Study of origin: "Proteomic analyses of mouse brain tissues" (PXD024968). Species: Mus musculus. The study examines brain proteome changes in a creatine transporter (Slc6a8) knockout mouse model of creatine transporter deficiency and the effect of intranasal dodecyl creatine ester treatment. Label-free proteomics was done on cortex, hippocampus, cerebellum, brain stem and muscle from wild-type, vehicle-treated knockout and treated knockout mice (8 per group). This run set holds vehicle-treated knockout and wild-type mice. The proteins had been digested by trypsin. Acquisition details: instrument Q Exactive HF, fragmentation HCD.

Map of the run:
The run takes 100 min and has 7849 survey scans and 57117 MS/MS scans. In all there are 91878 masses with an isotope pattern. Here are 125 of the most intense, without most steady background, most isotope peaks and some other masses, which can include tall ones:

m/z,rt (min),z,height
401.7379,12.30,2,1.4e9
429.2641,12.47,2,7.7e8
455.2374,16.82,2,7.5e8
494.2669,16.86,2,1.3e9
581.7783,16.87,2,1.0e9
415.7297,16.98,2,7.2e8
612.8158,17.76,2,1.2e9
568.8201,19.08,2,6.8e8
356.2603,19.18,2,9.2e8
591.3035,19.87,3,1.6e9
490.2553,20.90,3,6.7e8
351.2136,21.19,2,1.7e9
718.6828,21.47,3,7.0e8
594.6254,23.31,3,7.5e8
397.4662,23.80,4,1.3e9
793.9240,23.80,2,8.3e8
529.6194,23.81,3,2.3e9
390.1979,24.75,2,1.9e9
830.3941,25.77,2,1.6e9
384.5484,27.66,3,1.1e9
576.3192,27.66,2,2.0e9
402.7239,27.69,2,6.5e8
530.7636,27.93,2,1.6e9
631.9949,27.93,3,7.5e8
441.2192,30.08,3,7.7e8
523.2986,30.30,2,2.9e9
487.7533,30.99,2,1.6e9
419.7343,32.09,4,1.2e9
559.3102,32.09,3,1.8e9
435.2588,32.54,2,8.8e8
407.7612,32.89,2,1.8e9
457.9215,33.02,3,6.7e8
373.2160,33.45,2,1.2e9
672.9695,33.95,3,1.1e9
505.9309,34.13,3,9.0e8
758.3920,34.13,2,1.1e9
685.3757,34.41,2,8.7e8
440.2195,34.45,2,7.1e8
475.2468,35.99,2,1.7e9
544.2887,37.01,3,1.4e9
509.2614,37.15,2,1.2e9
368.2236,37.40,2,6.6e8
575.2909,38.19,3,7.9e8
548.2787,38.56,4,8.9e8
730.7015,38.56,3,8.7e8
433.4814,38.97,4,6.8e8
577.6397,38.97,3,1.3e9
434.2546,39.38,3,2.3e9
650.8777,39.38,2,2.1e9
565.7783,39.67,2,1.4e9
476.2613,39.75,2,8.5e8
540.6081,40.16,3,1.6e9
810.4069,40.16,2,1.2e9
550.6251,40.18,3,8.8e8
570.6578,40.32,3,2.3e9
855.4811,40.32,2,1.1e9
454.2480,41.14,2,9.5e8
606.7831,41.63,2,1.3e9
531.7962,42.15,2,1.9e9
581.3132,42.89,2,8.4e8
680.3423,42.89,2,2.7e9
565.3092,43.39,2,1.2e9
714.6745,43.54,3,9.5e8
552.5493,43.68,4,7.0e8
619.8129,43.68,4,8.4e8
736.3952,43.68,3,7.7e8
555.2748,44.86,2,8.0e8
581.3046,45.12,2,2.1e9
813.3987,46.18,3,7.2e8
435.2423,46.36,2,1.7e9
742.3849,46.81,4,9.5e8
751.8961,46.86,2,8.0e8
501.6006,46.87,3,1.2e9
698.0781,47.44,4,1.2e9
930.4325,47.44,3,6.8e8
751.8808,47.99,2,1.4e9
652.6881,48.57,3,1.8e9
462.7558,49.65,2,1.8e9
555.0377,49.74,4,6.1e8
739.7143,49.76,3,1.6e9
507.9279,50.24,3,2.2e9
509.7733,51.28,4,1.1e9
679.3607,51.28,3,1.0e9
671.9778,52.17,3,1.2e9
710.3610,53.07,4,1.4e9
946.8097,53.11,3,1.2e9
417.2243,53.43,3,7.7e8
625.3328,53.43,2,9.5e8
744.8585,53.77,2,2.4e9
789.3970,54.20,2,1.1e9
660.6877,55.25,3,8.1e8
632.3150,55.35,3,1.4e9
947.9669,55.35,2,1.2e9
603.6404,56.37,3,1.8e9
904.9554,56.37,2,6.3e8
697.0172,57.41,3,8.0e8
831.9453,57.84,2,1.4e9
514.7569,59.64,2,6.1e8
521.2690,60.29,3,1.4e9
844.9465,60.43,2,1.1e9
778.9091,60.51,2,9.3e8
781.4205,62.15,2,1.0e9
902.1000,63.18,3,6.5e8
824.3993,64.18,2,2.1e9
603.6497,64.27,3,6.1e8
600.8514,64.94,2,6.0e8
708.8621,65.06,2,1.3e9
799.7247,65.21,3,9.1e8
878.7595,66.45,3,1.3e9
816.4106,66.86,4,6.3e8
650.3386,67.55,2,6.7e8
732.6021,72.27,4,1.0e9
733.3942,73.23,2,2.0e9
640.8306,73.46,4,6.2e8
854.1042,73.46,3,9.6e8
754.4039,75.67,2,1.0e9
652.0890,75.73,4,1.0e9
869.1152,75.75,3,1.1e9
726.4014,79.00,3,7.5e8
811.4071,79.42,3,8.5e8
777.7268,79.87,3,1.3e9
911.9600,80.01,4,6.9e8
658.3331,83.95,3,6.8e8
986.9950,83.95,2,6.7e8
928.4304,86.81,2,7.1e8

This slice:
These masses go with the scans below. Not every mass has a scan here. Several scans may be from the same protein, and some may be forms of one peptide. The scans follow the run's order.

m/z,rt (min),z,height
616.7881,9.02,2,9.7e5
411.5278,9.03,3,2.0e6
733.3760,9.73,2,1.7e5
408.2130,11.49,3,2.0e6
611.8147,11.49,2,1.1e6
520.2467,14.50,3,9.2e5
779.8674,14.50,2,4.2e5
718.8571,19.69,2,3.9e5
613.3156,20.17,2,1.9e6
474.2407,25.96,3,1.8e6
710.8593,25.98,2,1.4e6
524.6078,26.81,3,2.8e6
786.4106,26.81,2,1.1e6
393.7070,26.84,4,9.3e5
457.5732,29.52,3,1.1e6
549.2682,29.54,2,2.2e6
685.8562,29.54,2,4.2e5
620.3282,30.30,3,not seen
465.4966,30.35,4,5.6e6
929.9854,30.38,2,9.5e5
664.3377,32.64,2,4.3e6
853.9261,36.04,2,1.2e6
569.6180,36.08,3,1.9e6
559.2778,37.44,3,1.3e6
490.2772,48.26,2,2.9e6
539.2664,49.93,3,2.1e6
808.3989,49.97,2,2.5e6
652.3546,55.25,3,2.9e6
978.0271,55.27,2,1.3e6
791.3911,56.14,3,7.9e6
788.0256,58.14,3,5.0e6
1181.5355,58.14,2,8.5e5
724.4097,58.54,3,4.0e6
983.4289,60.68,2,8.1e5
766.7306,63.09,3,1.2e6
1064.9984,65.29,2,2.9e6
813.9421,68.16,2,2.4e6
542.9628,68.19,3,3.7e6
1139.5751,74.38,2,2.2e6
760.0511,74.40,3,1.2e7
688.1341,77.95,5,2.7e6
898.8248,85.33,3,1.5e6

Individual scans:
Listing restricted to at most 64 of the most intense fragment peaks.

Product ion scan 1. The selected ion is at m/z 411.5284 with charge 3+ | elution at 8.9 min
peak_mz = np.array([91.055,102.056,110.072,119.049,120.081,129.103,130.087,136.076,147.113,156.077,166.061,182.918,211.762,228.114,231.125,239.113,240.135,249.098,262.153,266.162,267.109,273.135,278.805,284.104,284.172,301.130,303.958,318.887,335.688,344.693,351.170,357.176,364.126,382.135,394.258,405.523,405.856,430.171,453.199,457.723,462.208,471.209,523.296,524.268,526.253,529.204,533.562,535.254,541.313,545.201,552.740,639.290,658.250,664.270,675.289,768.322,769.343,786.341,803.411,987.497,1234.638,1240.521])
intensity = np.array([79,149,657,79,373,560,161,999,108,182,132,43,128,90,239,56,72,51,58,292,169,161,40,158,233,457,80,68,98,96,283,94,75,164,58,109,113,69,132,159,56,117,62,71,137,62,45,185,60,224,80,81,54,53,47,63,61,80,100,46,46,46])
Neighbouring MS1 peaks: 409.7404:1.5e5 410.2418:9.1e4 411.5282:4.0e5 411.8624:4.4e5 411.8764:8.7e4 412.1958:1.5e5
Fragment ions:
147.11 y1 +K
284.17 y2 +H
541.31 y4 +EK
344.69 y5(2+) +F
803.41 y6 +D
535.25 y8(2+) +HE
357.18 y8(3+)
301.13 b2 +YH
430.17 b3 +E
545.20 b4 +D
129.10 y1-H2O
130.09 y1-NH3
266.16 y2-H2O
394.26 y3-H2O
523.30 y4-H2O
262.15 y4-H2O(2+)
335.69 y5-H2O(2+)
457.72 y7-H2O(2+)
526.25 y8-H2O(2+)
273.14 a2
405.52 precursor-H2O(3+)
405.86 precursor-NH3(3+)
239.11 internal-HE-CO
249.10 internal-HE-H2O
267.11 internal-HE
364.13 internal-HED-H2O
382.14 internal-HED
529.20 internal-HEDF
102.06 Imm-E
110.07 Imm-H
120.08 Imm-F
136.08 Imm-Y
Possible sequences:
* YHEDFEKHK, 99%
Protein: Nebulin (Neb, A0A571BF58)

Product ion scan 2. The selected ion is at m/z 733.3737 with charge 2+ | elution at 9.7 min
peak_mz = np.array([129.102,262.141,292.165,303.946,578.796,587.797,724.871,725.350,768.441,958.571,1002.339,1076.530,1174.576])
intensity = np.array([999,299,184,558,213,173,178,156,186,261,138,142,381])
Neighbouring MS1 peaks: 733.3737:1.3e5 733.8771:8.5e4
Fragment ions:
262.14 y2 +DK
768.44 y6
1174.58 y9 +ENY
587.80 y9(2+)
292.17 b2 +YK
1076.53 b8
129.10 y1-H2O
578.80 y9-H2O(2+)
724.87 precursor-NH3(2+)
Possible sequences:
* YKENYHQIKDK, 90%
Protein: Nebulin (Neb, A0A571BF58)

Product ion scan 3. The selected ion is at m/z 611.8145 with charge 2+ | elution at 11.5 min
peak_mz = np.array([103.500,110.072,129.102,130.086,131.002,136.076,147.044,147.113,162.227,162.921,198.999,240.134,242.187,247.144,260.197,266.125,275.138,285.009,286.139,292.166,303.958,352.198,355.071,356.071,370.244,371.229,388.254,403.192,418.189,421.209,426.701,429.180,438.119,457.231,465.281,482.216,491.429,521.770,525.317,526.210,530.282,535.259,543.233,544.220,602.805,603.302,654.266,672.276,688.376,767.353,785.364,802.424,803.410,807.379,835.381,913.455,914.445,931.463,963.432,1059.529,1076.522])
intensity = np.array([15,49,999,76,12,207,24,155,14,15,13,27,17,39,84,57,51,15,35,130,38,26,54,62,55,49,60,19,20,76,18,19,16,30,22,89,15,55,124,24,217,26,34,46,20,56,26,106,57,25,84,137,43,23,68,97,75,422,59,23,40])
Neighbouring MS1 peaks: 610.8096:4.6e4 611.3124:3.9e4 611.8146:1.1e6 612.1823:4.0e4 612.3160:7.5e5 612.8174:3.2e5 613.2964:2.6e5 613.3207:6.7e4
Against scan 2, the neutral mass is about 243.12 Da lighter. The peaks in common include that scan's b2 and b8. Shifted by that mass: scan 2's y6 to 525.32 (y4 here), y9 to 931.46 (y7 here).
Fragment ions:
147.11 y1 +K
260.20 y2 +I
388.25 y3 +Q
525.32 y4 +H
688.38 y5 +Y
802.42 y6 +N
931.46 y7 +E
530.28 y8(2+) +K
292.17 b2 +YK
421.21 b3 +E
535.26 b4 +N
835.38 b6 +YH
418.19 b6(2+)
963.43 b7 +Q
482.22 b7(2+)
1076.52 b8 +I
129.10 y1-H2O
130.09 y1-NH3
242.19 y2-H2O
370.24 y3-H2O
371.23 y3-NH3
913.46 y7-H2O
914.45 y7-NH3
457.23 y7-H2O(2+)
521.77 y8-NH3(2+)
275.14 b2-NH3
403.19 b3-H2O
807.38 a6
602.81 precursor-H2O(2+)
603.30 precursor-NH3(2+)
266.13 internal-HQ
543.23 internal-NYHQ
110.07 Imm-H
136.08 Imm-Y
Possible sequences:
* YKENYHQIK, 99%
Protein: Nebulin (Neb, A0A571BF58)

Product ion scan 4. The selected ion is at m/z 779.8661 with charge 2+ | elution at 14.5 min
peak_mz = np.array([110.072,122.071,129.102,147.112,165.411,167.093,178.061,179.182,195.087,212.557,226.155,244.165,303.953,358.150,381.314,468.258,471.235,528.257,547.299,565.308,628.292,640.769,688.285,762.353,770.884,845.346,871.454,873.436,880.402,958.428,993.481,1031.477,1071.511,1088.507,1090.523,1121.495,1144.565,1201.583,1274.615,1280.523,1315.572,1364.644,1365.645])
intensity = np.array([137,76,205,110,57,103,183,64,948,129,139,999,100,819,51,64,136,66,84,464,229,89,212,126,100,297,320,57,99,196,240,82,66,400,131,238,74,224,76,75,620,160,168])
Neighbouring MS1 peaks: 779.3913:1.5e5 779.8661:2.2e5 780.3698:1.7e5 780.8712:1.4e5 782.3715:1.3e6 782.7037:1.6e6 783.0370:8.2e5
Fragment ions:
147.11 y1 +K
244.17 y2 +P
871.45 y8
1031.48 y9 +C(+57.02)
1088.51 y10 +G
1201.58 y11 +I
1364.64 y12 +Y
195.09 b2 +GH
358.15 b3 +Y
471.24 b4 +I
528.26 b5 +G
688.29 b6 +C(+57.02)
1071.51 b10
1315.57 b12 +ED
129.10 y1-H2O
226.16 y2-H2O
167.09 a2
628.29 internal-PSAKED
110.07 Imm-H
1365.65 y12 iso1
Possible sequences:
* GHYIGC(+57.02)PSAKEDPK, 90%
Protein: Nebulin (Neb, A0A571BF58)

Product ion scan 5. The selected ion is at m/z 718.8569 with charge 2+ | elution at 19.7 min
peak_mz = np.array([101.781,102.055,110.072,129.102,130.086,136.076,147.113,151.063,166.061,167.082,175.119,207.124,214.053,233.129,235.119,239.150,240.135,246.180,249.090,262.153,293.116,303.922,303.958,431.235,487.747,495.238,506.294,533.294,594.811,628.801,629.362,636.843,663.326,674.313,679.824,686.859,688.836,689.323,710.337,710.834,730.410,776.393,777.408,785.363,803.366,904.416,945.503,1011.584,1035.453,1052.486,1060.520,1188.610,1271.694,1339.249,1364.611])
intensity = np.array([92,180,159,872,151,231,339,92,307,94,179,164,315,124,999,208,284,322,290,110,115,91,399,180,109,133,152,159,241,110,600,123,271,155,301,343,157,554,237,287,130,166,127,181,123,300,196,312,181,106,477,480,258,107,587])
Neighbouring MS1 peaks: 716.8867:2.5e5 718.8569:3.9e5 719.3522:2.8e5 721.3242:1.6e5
Fragment ions:
147.11 y1 +K
246.18 y2 +V
533.29 y5 +ASE
945.50 y9
1060.52 y10 +D
1188.61 y11 +K
594.81 y11(2+)
249.09 b2 +TM(+15.99)
904.42 b8
129.10 y1-H2O
130.09 y1-NH3
686.86 precursor-CH4SO(2+)
710.34 precursor-NH3(2+)
102.06 Imm-E
710.83 precursor-NH3(2+) iso1
Possible sequences:
* TM(+15.99)KDANNLASEVK, 99%
Protein: Nebulin (Neb, A0A571BF58)

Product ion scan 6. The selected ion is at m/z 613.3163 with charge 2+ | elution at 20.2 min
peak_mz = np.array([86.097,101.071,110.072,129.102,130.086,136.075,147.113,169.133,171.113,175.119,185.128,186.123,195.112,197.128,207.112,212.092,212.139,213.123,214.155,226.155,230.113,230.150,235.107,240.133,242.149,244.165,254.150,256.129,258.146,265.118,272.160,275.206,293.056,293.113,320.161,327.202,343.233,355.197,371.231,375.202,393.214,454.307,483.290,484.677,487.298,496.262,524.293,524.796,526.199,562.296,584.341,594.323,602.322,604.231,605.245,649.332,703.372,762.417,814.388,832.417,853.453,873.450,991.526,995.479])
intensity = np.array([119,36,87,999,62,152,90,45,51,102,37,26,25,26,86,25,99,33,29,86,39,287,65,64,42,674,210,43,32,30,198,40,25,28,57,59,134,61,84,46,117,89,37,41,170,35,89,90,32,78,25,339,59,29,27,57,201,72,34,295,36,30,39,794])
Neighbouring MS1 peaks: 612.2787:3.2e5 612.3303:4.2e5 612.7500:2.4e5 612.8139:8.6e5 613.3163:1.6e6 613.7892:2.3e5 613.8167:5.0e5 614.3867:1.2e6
Fragment ions:
175.12 y1 +R
487.30 y4 +AIQ
602.32 y5 +D
703.37 y6 +T
832.42 y7 +E
995.48 y8 +Y
562.30 y9(2+) +K
230.15 b2 +TK
393.21 b3 +Y
212.14 b2-H2O
213.12 b2-NH3
375.20 b3-H2O
86.10 Imm-L/I
101.07 Imm-Q
136.08 Imm-Y
Possible sequences:
* TKYETDAIQR at M+1, 90%
Protein: Myosin-4 (Myh4, Q5SX39) (or a close relative)

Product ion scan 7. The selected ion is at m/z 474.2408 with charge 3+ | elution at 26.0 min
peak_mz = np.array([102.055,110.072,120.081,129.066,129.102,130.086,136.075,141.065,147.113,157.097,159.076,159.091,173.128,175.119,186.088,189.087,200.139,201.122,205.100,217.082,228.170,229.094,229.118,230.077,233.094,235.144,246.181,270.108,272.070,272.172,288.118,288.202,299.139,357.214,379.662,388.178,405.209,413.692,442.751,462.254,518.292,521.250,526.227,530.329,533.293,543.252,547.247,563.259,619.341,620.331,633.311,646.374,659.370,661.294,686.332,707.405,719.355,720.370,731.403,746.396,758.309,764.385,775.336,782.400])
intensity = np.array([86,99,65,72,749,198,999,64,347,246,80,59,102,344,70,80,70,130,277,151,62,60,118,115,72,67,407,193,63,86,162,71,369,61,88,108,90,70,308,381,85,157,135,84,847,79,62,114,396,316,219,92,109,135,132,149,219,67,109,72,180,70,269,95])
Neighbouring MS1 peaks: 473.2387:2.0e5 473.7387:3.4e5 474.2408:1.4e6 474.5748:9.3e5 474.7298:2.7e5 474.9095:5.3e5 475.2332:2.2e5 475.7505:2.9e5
Against scan 5, the neutral mass is about 16.00 Da lighter. Shared peaks include that scan's y1, y2 and y5. Shifted by that mass: that scan's b2 to 233.09.
Fragment ions:
147.11 y1 +K
246.18 y2 +V
462.25 y4 +SE
533.29 y5 +A
646.37 y6 +L
233.09 b2 +TM
547.25 b5 +KDA
661.29 b6 +N
775.34 b7 +N
129.10 y1-H2O
130.09 y1-NH3
228.17 y2-H2O
357.21 y3-H2O
758.31 b7-NH3
379.66 b7-NH3(2+)
205.10 a2
270.11 internal-ASE-H2O
288.12 internal-ASE
102.06 Imm-E
Possible sequences:
* TMKDANNLASEVK, 99%
Protein: Nebulin (Neb, A0A571BF58)

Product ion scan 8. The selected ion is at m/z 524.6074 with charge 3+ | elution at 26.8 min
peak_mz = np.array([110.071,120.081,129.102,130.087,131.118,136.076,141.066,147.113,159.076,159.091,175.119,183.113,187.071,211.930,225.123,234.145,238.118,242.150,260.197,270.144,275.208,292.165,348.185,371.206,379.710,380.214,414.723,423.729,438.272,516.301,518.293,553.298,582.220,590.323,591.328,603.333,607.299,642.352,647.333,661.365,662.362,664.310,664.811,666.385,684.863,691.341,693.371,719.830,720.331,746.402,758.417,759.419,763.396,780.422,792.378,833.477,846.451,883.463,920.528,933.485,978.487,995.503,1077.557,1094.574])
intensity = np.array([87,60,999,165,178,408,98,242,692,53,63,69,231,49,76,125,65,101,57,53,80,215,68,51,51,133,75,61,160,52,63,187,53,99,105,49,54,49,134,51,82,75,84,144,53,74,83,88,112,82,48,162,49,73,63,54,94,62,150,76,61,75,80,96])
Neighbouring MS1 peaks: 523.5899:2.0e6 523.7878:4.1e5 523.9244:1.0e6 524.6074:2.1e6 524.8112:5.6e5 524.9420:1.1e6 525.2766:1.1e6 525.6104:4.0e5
Fragment ions:
147.11 y1 +K
275.21 y2 +K
438.27 y3 +Y
553.30 y4 +D
666.39 y5 +L
780.42 y6 +N
995.50 y8 +NT
1094.57 y9 +V
693.37 y11(2+) +YK
187.07 b2 +DA
691.34 b6
792.38 b7 +T
129.10 y1-H2O
130.09 y1-NH3
763.40 y6-NH3
978.49 y8-NH3
1077.56 y9-NH3
603.33 y10-NH3(2+)
684.86 y11-NH3(2+)
159.08 a2
136.08 Imm-Y
Possible sequences:
* DAYKVNTNLDYKK, 99%
Protein: Nebulin (Neb, A0A571BF58)

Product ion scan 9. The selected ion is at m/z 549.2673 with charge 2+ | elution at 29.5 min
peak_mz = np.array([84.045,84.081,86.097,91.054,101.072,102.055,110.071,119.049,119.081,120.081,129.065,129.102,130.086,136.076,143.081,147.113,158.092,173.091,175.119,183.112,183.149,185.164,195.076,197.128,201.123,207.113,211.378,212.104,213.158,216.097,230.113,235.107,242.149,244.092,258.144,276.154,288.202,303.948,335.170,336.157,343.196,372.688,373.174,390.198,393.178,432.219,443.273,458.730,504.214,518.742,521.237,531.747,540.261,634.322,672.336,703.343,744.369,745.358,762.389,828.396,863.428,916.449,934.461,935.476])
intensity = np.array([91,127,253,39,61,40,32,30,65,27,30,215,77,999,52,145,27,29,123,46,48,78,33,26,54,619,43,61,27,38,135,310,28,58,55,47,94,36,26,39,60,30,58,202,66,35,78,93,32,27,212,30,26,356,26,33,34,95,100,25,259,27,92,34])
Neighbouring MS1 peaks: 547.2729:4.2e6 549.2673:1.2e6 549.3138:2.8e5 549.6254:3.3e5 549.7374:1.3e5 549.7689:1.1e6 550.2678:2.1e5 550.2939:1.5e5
Fragment ions:
147.11 y1 +K
276.15 y2 +E
390.20 y3 +N
521.24 y4 +M
634.32 y5 +L
762.39 y6 +Q
863.43 y7 +T
432.22 y7(2+)
934.46 y8 +A
235.11 b2 +YA
336.16 b3 +T
129.10 y1-H2O
130.09 y1-NH3
258.14 y2-H2O
373.17 y3-NH3
504.21 y4-NH3
744.37 y6-H2O
745.36 y6-NH3
372.69 y6-H2O(2+)
916.45 y8-H2O
458.73 y8-H2O(2+)
207.11 a2
540.26 precursor-H2O(2+)
173.09 internal-AT
212.10 internal-TQ-H2O
216.10 internal-NE-CO
230.11 internal-TQ
242.15 internal-QL
244.09 internal-NE
343.20 internal-TQL
84.05 Imm-E-H2O
84.08 Imm-K-NH3
86.10 Imm-L/I
101.07 Imm-Q
102.06 Imm-E
136.08 Imm-Y
Possible sequences:
* YATQLMNEK, 99%
Protein: Nebulin (Neb, A0A571BF58)

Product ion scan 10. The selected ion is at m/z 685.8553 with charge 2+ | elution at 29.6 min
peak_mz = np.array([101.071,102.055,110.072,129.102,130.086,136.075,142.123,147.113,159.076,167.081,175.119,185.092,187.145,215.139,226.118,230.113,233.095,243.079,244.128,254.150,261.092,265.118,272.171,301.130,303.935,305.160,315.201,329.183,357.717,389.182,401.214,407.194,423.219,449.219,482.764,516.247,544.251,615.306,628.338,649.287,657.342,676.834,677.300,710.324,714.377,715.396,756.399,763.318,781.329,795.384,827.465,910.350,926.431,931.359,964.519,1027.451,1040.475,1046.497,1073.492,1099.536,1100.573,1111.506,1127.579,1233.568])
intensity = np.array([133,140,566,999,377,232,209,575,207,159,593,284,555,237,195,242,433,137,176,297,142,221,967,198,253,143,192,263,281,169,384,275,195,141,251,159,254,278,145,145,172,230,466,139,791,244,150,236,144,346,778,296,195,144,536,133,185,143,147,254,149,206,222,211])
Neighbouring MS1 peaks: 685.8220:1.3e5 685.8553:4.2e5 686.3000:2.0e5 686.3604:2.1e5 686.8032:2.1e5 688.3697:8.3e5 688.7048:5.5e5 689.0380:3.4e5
Fragment ions:
175.12 y1 +R
272.17 y2 +P
401.21 y3 +E
516.25 y4 +D
615.31 y5 +V
714.38 y6 +V
827.47 y7 +L
964.52 y8 +H
482.76 y8(2+)
1127.58 y9 +Y
628.34 y10(2+) +K
244.13 b2 +DK
407.19 b3 +Y
544.25 b4 +H
657.34 b5 +L
756.40 b6 +V
1099.54 b9 +VDE
226.12 b2-H2O
389.18 b3-H2O
301.13 internal-YH
102.06 Imm-E
110.07 Imm-H
136.08 Imm-Y
Possible sequences:
* DKYHLVVDEPR, 99%
Protein: Nebulin (Neb, A0A571BF58)
Likely interfering peptide: EMANMKEDFEK, charge 2, m/z 686.30; its peaks: y1 147.11, b2 261.09, y6 795.38, y7 926.43, y8 1040.48, y9 1111.51

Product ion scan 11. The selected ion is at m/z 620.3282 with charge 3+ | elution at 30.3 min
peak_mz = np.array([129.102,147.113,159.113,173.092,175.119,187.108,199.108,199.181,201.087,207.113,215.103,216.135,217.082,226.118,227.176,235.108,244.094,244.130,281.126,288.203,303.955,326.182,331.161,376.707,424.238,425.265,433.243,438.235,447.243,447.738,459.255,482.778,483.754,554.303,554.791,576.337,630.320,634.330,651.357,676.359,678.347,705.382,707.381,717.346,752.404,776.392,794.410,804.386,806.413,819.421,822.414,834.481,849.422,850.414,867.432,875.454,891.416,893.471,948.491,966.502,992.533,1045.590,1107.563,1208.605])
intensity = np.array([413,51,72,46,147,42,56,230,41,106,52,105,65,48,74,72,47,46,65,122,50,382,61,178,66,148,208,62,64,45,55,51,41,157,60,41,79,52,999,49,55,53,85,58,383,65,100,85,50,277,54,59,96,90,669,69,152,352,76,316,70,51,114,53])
Fragment ions:
175.12 y1 +R
288.20 y2 +L
425.27 y3 +H
554.30 y4 +E
651.36 y5 +P
326.18 y5(2+)
752.40 y6 +T
376.71 y6(2+)
867.43 y7 +D
966.50 y8 +V
483.75 y8(2+)
822.41 y14(2+)
216.14 b2 +SK
331.16 b3 +D
459.26 b4 +K
794.41 b7 +FTS
893.47 b8 +V
447.24 b8(2+)
992.53 b9 +V
1107.56 b10 +D
1208.61 b11 +T
634.33 y5-NH3
849.42 y7-H2O
850.41 y7-NH3
948.49 y8-H2O
199.11 b2-NH3
776.39 b7-H2O
875.45 b8-H2O
438.24 b8-H2O(2+)
159.11 internal-SV-CO
187.11 internal-SV
215.10 internal-VD
217.08 internal-DT
244.13 internal-KD
Possible sequences:
* SKDKFTSVVDTPEHLR, 98%
Protein: Nebulin (Neb, A0A571BF58)

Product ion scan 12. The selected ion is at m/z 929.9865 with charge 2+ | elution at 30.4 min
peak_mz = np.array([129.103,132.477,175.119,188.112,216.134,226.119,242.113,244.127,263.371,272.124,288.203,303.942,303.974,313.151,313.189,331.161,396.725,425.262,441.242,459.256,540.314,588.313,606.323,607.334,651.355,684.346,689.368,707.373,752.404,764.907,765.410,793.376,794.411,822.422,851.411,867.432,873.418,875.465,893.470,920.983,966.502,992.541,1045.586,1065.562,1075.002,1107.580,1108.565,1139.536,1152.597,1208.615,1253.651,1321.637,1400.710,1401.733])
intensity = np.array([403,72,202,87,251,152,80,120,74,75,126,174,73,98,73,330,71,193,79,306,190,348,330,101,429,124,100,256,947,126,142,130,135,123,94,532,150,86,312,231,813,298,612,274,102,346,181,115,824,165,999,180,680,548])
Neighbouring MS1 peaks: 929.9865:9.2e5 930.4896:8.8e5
The same neutral mass as scan 11, at another charge and at about the same time. Shared peaks include scan 11's y1, y2, y3, y5, y6, y7, y8 and y14(2+).
Fragment ions:
175.12 y1 +R
288.20 y2 +L
425.26 y3 +H
651.36 y5 +PE
752.40 y6 +T
867.43 y7 +D
966.50 y8 +V
1065.56 y9 +V
1152.60 y10 +S
1253.65 y11 +T
1400.71 y12 +F
764.91 y13(2+) +K
822.42 y14(2+) +D
216.13 b2 +SK
331.16 b3 +D
459.26 b4 +K
606.32 b5 +F
707.37 b6 +T
794.41 b7 +S
893.47 b8 +V
992.54 b9 +V
1208.62 b11 +DT
313.15 b3-H2O
441.24 b4-H2O
588.31 b5-H2O
689.37 b6-H2O
875.47 b8-H2O
920.98 precursor-H2O(2+)
244.13 internal-KD
765.41 y13(2+) iso1
Possible sequences:
* SKDKFTSVVDTPEHLR, 99%
Protein: Nebulin (Neb, A0A571BF58)

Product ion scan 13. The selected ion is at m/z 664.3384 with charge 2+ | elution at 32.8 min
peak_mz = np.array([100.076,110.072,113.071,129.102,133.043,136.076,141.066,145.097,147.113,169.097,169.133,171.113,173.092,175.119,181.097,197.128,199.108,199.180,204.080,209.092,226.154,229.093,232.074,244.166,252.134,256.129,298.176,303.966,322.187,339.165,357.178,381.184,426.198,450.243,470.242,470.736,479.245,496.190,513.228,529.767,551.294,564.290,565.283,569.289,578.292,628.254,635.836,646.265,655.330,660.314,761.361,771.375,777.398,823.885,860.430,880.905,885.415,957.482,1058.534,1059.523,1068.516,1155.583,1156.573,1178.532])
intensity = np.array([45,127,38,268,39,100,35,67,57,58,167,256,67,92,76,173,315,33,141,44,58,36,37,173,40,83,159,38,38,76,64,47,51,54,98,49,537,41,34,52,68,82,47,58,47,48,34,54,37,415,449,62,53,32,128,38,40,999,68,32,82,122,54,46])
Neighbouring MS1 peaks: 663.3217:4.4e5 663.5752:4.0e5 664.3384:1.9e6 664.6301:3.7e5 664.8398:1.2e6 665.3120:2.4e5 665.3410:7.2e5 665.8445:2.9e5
Fragment ions:
175.12 y1 +R
660.31 y5
761.36 y6 +T
381.18 y6(2+)
860.43 y7 +V
957.48 y8 +P
479.25 y8(2+)
1058.53 y9 +T
529.77 y9(2+)
1155.58 y10 +P
578.29 y10(2+)
173.09 b2 +AT
470.24 y8-H2O(2+)
470.74 y8-NH3(2+)
569.29 y10-H2O(2+)
252.13 b3-H2O
145.10 a2
655.33 precursor-H2O(2+)
169.13 internal-PV-CO
171.11 internal-TP-CO
181.10 internal-TP-H2O
197.13 internal-PV
199.11 internal-TP
298.18 internal-TPV
Possible sequences:
* ATPTPVTPEMQR, 99%
Protein: Nebulin (Neb, A0A571BF58)

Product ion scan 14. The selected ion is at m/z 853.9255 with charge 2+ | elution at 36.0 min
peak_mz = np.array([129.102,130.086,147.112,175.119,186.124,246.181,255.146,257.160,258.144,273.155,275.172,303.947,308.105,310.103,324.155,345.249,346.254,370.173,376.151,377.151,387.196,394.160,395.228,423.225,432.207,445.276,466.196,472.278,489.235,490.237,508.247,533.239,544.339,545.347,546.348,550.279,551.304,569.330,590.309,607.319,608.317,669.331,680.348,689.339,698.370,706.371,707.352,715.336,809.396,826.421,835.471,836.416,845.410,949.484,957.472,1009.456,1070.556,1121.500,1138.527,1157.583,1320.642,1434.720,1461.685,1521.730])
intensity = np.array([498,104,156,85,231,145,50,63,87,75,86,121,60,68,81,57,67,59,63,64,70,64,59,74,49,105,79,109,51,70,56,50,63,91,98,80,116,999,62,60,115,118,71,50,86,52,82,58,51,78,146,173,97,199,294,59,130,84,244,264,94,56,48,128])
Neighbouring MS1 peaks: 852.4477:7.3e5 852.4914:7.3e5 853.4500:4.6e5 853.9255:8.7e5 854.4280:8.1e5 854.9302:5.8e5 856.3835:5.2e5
Fragment ions:
147.11 y1 +K
246.18 y2 +V
472.28 y4 +PE
569.33 y5 +P
698.37 y6 +E
826.42 y7 +Q
957.47 y8 +M
1070.56 y9 +I
1157.58 y10 +S
1320.64 y11 +Y
1434.72 y12 +N
1521.73 y13 +S
186.12 b2 +GK
273.16 b3 +S
387.20 b4 +N
1138.53 b10
1461.69 b13 +PPE
129.10 y1-H2O
130.09 y1-NH3
809.40 y7-NH3
255.15 b3-H2O
370.17 b4-NH3
533.24 b5-NH3
432.21 b8-H2O(2+)
1121.50 b10-NH3
845.41 precursor-NH3(2+)
324.16 internal-EPP
423.23 internal-PPEV
Possible sequences:
* GKSNYSIMQEPPEVK, 99%
Protein: Nebulin (Neb, A0A571BF58)

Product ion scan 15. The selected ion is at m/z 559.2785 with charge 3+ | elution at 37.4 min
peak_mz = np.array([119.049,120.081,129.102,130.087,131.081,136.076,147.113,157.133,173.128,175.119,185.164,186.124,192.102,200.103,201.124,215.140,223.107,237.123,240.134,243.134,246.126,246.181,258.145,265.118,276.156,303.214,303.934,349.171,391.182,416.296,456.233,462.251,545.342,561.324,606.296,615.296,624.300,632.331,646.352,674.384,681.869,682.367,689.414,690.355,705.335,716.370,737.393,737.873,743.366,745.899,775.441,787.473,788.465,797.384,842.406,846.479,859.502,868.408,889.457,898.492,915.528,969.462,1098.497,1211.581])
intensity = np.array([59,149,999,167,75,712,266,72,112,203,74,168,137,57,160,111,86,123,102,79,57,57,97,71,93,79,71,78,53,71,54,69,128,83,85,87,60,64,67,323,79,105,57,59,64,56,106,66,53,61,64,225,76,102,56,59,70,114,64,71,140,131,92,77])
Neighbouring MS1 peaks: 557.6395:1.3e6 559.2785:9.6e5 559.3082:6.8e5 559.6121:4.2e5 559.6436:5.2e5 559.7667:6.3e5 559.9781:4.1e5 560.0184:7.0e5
Fragment ions:
147.11 y1 +K
797.38 y6
868.41 y7 +A
969.46 y8 +T
1098.50 y9 +E
1211.58 y10 +L
606.30 y10(2+)
265.12 b2 +YT
129.10 y1-H2O
130.09 y1-NH3
237.12 a2
136.08 Imm-Y
Possible sequences:
* YTTVLETADYDRTK, 99%
Protein: Nebulin (Neb, A0A571BF58)
Likely interfering peptide: GKQAFTQQIEELKR, charge 3, m/z 559.31; its peaks: y1 175.12, b2 186.12, y2 303.21, y3 416.30, y4 545.34, y5 674.38, y7 915.53

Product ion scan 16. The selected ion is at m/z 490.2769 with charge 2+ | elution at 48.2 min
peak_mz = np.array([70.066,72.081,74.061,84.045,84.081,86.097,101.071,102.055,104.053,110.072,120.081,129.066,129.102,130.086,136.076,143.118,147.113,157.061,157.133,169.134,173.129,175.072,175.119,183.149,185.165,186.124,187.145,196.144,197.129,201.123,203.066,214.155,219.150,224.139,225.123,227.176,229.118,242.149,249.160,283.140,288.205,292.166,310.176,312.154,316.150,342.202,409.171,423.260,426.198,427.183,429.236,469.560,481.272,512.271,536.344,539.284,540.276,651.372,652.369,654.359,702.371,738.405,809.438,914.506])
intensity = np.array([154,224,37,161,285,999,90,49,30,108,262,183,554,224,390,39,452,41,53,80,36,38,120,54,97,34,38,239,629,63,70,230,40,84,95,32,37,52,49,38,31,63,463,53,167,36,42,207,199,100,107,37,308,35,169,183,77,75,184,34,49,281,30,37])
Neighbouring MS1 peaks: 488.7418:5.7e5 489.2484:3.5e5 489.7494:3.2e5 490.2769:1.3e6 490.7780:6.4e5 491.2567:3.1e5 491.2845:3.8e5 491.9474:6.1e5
Fragment ions:
147.11 y1 +K
310.18 y2 +Y
423.26 y3 +L
536.34 y4 +I
651.37 y5 +D
738.41 y6 +S
242.15 b2 +QI
129.10 y1-H2O
130.09 y1-NH3
292.17 y2-H2O
224.14 b2-H2O
225.12 b2-NH3
312.15 b3-NH3
426.20 b4-H2O
427.18 b4-NH3
539.28 b5-H2O
652.37 b6-H2O
101.07 a1
214.16 a2
481.27 precursor-H2O(2+)
173.13 internal-IS-CO
175.07 internal-SD-CO
201.12 internal-IS
203.07 internal-SD
227.18 internal-IL
229.12 internal-DI
316.15 internal-ISD
342.20 internal-DIL
429.24 internal-ISDI
84.05 Imm-Q-NH3
84.08 Imm-K-NH3
86.10 Imm-L/I
136.08 Imm-Y
Possible sequences:
* QISDILYK, 99%
Protein: Nebulin (Neb, A0A571BF58)

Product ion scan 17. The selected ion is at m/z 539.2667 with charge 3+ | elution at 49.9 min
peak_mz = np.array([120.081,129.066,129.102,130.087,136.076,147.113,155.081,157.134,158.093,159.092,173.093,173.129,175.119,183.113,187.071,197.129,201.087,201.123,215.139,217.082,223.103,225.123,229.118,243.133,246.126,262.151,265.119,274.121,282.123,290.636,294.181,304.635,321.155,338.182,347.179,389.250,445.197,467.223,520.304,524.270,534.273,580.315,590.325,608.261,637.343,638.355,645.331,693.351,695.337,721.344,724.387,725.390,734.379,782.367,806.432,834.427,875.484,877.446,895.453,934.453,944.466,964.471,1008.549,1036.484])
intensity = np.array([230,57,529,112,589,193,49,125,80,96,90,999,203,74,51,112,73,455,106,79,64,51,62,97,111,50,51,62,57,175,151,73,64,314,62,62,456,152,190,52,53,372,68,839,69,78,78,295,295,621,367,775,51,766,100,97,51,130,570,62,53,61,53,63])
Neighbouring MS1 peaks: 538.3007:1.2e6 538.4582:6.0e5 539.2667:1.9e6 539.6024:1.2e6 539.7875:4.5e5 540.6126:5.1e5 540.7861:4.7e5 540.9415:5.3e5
Fragment ions:
175.12 y1 +R
338.18 y2 +Y
467.22 y3 +E
580.32 y4 +L
695.34 y5 +D
782.37 y6 +S
895.45 y7 +L
445.20 b3 +RC(+57.02)Q
223.10 b3(2+)
608.26 b4 +Y
304.64 b4(2+)
721.34 b5 +I
834.43 b6 +L
1036.48 b8 +SD
158.09 y1-NH3
321.16 y2-NH3
877.45 y7-H2O
693.35 a5
806.43 a6
173.13 internal-LS-CO
183.11 internal-LS-H2O
201.12 internal-LS
215.14 internal-LE-CO
225.12 internal-LE-H2O
229.12 internal-DL
243.13 internal-LE
136.08 Imm-Y
Possible sequences:
* RC(+57.02)QYILSDLEYR, 99%
Protein: Nebulin (Neb, A0A571BF58)

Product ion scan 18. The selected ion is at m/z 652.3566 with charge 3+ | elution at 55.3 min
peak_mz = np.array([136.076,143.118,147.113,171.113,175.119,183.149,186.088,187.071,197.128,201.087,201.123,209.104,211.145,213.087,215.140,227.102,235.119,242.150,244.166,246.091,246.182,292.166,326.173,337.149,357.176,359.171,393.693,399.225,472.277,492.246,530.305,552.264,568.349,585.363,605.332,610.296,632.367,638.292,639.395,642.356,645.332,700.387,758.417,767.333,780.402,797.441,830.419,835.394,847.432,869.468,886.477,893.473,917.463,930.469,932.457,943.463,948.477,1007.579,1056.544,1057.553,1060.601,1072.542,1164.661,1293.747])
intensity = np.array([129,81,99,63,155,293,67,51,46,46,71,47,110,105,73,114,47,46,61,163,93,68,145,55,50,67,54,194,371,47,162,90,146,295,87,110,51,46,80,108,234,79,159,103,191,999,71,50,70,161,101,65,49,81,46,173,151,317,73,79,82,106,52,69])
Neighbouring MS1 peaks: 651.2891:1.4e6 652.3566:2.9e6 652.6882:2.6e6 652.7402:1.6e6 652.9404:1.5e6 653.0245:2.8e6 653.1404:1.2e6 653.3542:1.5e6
Fragment ions:
147.11 y1 +K
246.18 y2 +V
472.28 y4 +PE
585.36 y5 +L
700.39 y6 +D
797.44 y7 +P
399.23 y7(2+)
1007.58 y9 +PI
292.17 b2 +YK
492.25 b4 +EA
605.33 b5 +I
847.43 b8 +GQG
948.48 b9 +T
645.33 b6-NH3
930.47 b9-H2O
143.12 internal-IG-CO
171.11 internal-IG
183.15 internal-PI-CO
186.09 internal-GQ
201.09 internal-EA
211.15 internal-PI
213.09 internal-PD
227.10 internal-PE
242.15 internal-AIG
326.17 internal-IPD
552.26 internal-PDLPE
136.08 Imm-Y
Possible sequences:
* YKEAIGQGTPIPDLPEVK, 99%
Protein: Nebulin (Neb, A0A571BF58)

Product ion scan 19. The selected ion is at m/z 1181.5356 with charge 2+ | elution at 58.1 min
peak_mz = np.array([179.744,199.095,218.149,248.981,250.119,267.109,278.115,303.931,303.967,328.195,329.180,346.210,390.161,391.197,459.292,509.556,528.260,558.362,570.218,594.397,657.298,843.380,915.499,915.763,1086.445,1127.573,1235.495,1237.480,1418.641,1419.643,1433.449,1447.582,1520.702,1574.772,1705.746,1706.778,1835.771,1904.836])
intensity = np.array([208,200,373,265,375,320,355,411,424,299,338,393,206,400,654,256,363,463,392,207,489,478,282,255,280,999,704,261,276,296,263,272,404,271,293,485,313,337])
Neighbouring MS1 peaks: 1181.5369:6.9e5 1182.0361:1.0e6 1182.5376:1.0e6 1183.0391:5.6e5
Fragment ions:
218.15 y2 +AK
346.21 y3 +Q
459.29 y4 +I
558.36 y5 +V
915.50 y8 +QND
1127.57 y10 +PD
1418.64 y12 +C(+57.02)M
1705.75 y14 +WT
278.12 b2 +NY
391.20 b3 +L
528.26 b4 +H
657.30 b5 +E
843.38 b6 +W
1235.50 b9 +TC(+57.02)M
1447.58 b11 +PD
328.20 y3-H2O
329.18 y3-NH3
1086.45 b8-H2O
250.12 a2
267.11 internal-HE
570.22 internal-PDQND
1419.64 y12 iso1
Possible sequences:
* NYLHEWTC(+57.02)MPDQNDVIQAK, 99%
Protein: Nebulin (Neb, A0A571BF58)

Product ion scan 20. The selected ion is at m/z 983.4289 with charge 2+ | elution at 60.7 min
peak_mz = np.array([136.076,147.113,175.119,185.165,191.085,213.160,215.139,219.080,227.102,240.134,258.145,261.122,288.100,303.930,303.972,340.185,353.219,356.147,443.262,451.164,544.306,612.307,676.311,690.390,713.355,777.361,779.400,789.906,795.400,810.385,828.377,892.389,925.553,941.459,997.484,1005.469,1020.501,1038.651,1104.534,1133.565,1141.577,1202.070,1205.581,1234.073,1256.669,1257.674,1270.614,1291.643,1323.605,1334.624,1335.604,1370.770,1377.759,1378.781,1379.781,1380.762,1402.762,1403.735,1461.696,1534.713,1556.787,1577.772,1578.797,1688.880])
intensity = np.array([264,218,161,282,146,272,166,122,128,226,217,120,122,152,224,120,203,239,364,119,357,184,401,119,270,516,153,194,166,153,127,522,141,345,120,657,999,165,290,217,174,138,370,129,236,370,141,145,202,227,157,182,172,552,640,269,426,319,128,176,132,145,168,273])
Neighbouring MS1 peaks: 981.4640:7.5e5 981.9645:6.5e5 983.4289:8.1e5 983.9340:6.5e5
Fragment ions:
175.12 y1 +R
676.31 y5
777.36 y6 +T
892.39 y7 +D
1005.47 y8 +L
1104.53 y9 +V
1205.58 y10 +T
1334.62 y11 +E
219.08 b2 +SM
612.31 y5-CH4SO
713.36 y6-CH4SO
288.10 b3-H2O
451.16 b4-H2O
191.09 a2
136.08 Imm-Y
Possible sequences:
* SMSYYETVLDTPEM(+15.99)QR, 99%
Protein: Nebulin (Neb, A0A571BF58)

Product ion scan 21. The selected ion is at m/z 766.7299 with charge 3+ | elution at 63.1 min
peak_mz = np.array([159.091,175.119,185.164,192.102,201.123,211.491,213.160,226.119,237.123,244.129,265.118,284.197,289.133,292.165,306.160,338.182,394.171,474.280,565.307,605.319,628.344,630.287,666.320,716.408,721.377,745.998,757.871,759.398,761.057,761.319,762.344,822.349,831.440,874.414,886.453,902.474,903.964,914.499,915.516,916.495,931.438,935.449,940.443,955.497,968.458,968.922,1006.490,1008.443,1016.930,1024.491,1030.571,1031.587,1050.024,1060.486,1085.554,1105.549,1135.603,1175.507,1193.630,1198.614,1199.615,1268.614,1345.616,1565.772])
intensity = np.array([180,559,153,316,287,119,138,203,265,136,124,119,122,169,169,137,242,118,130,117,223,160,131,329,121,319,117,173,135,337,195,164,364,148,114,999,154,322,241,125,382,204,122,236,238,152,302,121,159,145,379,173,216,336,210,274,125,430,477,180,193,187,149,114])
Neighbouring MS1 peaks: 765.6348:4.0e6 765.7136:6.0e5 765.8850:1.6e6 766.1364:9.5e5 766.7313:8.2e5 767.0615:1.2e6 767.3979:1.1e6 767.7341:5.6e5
Fragment ions:
175.12 y1 +R
474.28 y3 +WL
716.41 y5 +LE
831.44 y6 +D
902.47 y7 +A
1030.57 y8 +K
1193.63 y9 +Y
1565.77 y13
903.96 y15(2+) +LQ
1050.02 y17(2+) +YE
1085.55 y18(2+) +A
605.32 b5
935.45 b8 +QSD
1006.49 b9 +A
1105.55 b10 +V
1268.61 b11 +Y
761.06 precursor-NH3(3+)
159.09 Imm-W
Possible sequences:
* KAYELQSDAVYKADLEWLR, 99%
Protein: Nebulin (Neb, A0A571BF58)
Likely interfering peptide: VSGLDEGLMYEYR, charge 2, m/z 766.36; its peaks: b3 244.13, y2 338.18, y4 630.29, y6 874.41, y7 931.44, y9 1175.51

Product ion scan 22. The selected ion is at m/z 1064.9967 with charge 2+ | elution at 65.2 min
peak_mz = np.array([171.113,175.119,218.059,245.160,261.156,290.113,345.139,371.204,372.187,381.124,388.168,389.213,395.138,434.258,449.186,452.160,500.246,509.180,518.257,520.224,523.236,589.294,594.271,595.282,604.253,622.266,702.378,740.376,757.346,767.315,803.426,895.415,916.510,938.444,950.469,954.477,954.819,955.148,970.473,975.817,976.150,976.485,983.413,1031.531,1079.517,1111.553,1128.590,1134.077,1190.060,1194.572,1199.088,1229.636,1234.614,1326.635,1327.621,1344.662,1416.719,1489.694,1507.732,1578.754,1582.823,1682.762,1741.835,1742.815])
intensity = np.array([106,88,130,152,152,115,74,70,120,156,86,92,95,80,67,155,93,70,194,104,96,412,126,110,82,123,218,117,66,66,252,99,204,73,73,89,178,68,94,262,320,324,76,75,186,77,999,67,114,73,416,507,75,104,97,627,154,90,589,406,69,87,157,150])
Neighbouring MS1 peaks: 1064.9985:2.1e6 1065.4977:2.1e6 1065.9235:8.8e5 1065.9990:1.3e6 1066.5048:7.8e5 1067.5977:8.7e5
Fragment ions:
261.16 y2 +NK
389.21 y3 +Q
518.26 y4 +E
589.29 y5 +A
702.38 y6 +L
803.43 y7 +T
916.51 y8 +L
1031.53 y9 +D
1128.59 y10 +P
1229.64 y11 +T
1344.66 y12 +D
1507.73 y13 +Y
1578.75 y14 +A
1741.84 y15 +Y
171.11 b2 +GI
388.17 b4 +GC(+57.02)
622.27 b6 +YA
371.20 y3-H2O
372.19 y3-NH3
500.25 y4-H2O
1111.55 y10-NH3
604.25 b6-H2O
767.32 b7-H2O
594.27 a6
218.06 internal-GC(+57.02)
381.12 internal-GC(+57.02)Y
395.14 internal-C(+57.02)YA
452.16 internal-GC(+57.02)YA
Possible sequences:
* GIGC(+57.02)YAYDTPDLTLAEQNK, 99%
Protein: Nebulin (Neb, A0A571BF58)

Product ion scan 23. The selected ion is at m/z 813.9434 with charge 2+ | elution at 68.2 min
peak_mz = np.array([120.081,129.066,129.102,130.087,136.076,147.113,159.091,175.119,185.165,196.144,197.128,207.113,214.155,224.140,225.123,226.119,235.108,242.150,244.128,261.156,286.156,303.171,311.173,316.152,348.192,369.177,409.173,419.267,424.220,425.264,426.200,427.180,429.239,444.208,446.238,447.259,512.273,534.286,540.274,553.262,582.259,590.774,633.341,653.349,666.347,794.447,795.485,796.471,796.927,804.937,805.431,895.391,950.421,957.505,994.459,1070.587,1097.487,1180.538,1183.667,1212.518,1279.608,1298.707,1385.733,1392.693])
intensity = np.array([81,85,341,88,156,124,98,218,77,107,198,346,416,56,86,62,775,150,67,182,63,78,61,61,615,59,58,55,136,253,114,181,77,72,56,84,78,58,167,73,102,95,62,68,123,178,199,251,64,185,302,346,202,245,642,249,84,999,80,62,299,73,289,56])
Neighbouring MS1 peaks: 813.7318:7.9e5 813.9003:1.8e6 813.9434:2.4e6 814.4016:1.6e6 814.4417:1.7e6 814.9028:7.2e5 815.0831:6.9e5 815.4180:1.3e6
Against scan 16, the neutral mass is about 647.33 Da heavier. Shared peaks include scan 16's b2 and y1. Moved by the same mass: that scan's y2 to 957.51 (y7 here), y3 to 1070.59 (y8 here), y4 to 1183.67 (y9 here), y5 to 1298.71 (y10 here), y6 to 1385.73 (y11 here).
Fragment ions:
147.11 y1 +K
261.16 y2 +N
424.22 y3 +Y
553.26 y4 +E
666.35 y5 +L
794.45 y6 +K
957.51 y7 +Y
1070.59 y8 +L
1183.67 y9 +I
1298.71 y10 +D
1385.73 y11 +S
242.15 b2 +QI
444.21 b4 +SD
129.10 y1-H2O
130.09 y1-NH3
244.13 y2-NH3
224.14 b2-H2O
225.12 b2-NH3
311.17 b3-H2O
426.20 b4-H2O
427.18 b4-NH3
653.35 b6-NH3
214.16 a2
804.94 precursor-H2O(2+)
805.43 precursor-NH3(2+)
316.15 internal-ISD
136.08 Imm-Y
Possible sequences:
* QISDILYKLEYNK, 99%
Protein: Nebulin (Neb, A0A571BF58)

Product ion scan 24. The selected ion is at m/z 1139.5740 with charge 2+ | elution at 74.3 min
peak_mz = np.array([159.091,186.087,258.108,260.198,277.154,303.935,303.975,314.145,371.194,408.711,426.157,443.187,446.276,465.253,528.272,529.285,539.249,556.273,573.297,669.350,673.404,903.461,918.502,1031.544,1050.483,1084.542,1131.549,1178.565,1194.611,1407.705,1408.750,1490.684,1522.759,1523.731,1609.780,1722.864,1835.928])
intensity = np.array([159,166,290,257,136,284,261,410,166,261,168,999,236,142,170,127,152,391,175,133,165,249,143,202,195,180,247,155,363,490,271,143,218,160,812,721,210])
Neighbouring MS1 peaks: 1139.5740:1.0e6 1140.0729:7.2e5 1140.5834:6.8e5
Fragment ions:
260.20 y2 +LK
446.28 y3 +W
673.40 y5 +LN
903.46 y7 +DD
1031.54 y8 +K
1194.61 y9 +Y
1407.71 y11 +NV
1522.76 y12 +D
1609.78 y13 +S
1722.86 y14 +L
1835.93 y15 +I
186.09 b2 +NA
314.15 b3 +Q
443.19 b4 +E
556.27 b5 +I
669.35 b6 +L
1084.54 b10
1490.68 b13 +YKD
426.16 b4-NH3
539.25 b5-NH3
258.11 internal-QE
371.19 internal-QEI
159.09 Imm-W
Possible sequences:
* NAQEILSDNVYKDDLNWLK, 99%
Protein: Nebulin (Neb, A0A571BF58)

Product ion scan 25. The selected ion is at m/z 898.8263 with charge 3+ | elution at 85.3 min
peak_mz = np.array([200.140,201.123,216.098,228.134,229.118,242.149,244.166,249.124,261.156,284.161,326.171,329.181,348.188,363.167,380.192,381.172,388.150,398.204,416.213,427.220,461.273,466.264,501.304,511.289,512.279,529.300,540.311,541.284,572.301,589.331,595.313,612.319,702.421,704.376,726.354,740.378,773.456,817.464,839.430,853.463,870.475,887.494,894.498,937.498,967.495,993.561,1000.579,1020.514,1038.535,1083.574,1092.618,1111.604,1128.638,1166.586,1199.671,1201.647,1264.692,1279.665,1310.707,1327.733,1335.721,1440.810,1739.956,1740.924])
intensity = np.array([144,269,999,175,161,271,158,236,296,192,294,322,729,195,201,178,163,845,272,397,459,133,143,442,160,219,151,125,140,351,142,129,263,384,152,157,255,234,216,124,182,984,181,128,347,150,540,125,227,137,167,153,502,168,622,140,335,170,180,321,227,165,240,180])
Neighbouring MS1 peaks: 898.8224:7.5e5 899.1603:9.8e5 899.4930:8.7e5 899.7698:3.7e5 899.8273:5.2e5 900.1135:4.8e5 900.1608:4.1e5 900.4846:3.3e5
Fragment ions:
261.16 y2 +NK
348.19 y3 +S
461.27 y4 +I
589.33 y5 +Q
702.42 y6 +L
773.46 y7 +A
887.49 y8 +N
1000.58 y9 +I
1128.64 y10 +Q
1199.67 y11 +A
1327.73 y12 +Q
1440.81 y13 +L
1739.96 y16 +PAM
870.48 y16(2+)
1083.57 y20(2+)
216.10 b2 +TN
329.18 b3 +I
416.21 b4 +S
529.30 b5 +L
572.30 y5-NH3
1111.60 y10-NH3
1310.71 y12-NH3
398.20 b4-H2O
511.29 b5-H2O
512.28 b5-NH3
937.50 b9-H2O
501.30 a5
200.14 internal-NI-CO
201.12 internal-IS
228.13 internal-NI
229.12 internal-LD
242.15 internal-LQ
326.17 internal-PLD
427.22 internal-PLDT
541.28 internal-PAMLQ
595.31 internal-PLDTPA
612.32 internal-PAMLQA
Possible sequences:
* TNISLPLDTPAMLQAQINALQISNK, 99%
Protein: Nebulin (Neb, A0A571BF58)

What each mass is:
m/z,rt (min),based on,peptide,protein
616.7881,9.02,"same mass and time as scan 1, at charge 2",YHEDFEKHK,Neb
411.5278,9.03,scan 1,YHEDFEKHK,Neb
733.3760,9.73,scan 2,YKENYHQIKDK,Neb
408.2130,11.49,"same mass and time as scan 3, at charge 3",YKENYHQIK,Neb
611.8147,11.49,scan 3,YKENYHQIK,Neb
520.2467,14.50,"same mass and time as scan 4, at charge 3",GHYIGC(+57.02)PSAKEDPK,Neb
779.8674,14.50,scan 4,GHYIGC(+57.02)PSAKEDPK,Neb
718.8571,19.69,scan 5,TM(+15.99)KDANNLASEVK,Neb
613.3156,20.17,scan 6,TKYETDAIQR at M+1,Myh4 (or a close relative)
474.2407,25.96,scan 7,TMKDANNLASEVK,Neb
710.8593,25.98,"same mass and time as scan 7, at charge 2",TMKDANNLASEVK,Neb
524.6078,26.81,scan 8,DAYKVNTNLDYKK,Neb
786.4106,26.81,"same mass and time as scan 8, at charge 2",DAYKVNTNLDYKK,Neb
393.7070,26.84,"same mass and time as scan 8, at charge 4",DAYKVNTNLDYKK,Neb
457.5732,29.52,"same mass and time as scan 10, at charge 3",DKYHLVVDEPR,Neb
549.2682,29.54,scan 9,YATQLMNEK,Neb
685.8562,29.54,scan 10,DKYHLVVDEPR,Neb
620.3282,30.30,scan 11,SKDKFTSVVDTPEHLR,Neb
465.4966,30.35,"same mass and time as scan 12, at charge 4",SKDKFTSVVDTPEHLR,Neb
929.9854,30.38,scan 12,SKDKFTSVVDTPEHLR,Neb
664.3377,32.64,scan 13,ATPTPVTPEMQR,Neb
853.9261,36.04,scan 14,GKSNYSIMQEPPEVK,Neb
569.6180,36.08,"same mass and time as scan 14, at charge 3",GKSNYSIMQEPPEVK,Neb
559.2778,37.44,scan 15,YTTVLETADYDRTK,Neb
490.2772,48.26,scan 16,QISDILYK,Neb
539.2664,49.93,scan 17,RC(+57.02)QYILSDLEYR,Neb
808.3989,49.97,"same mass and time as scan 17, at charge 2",RC(+57.02)QYILSDLEYR,Neb
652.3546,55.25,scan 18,YKEAIGQGTPIPDLPEVK,Neb
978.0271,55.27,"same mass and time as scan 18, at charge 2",YKEAIGQGTPIPDLPEVK,Neb
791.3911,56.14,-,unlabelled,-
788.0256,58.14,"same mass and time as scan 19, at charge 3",NYLHEWTC(+57.02)MPDQNDVIQAK,Neb
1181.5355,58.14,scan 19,NYLHEWTC(+57.02)MPDQNDVIQAK,Neb
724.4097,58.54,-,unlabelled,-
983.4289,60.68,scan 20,SMSYYETVLDTPEM(+15.99)QR,Neb
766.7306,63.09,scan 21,KAYELQSDAVYKADLEWLR,Neb
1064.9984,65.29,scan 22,GIGC(+57.02)YAYDTPDLTLAEQNK,Neb
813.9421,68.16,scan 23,QISDILYKLEYNK,Neb
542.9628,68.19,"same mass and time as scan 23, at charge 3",QISDILYKLEYNK,Neb
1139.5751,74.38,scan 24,NAQEILSDNVYKDDLNWLK,Neb
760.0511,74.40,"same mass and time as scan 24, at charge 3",NAQEILSDNVYKDDLNWLK,Neb
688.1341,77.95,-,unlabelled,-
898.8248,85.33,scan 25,TNISLPLDTPAMLQAQINALQISNK,Neb

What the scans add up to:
- Scans 1, 2, 3, 4, 5, 7, 8, 9, 10, 11, 12, 13, 14, 15, 16, 17, 18, 19, 20, 21, 22, 23, 24 and 25: 22 peptides of Nebulin (Neb, A0A571BF58). These scans cover residues 4185-4209, 4499-4512, 4807-4844, 5282-5293, 5313-5331, 5393-5417, 6069-6087, 6120-6128, 6139-6149, 6207-6222, 6229-6241, 6296-6308, 6457-6471, 6578-6590, 6850-6865, 6944-6961, 7168-7179 and 7290-7298 of its 7523 residues.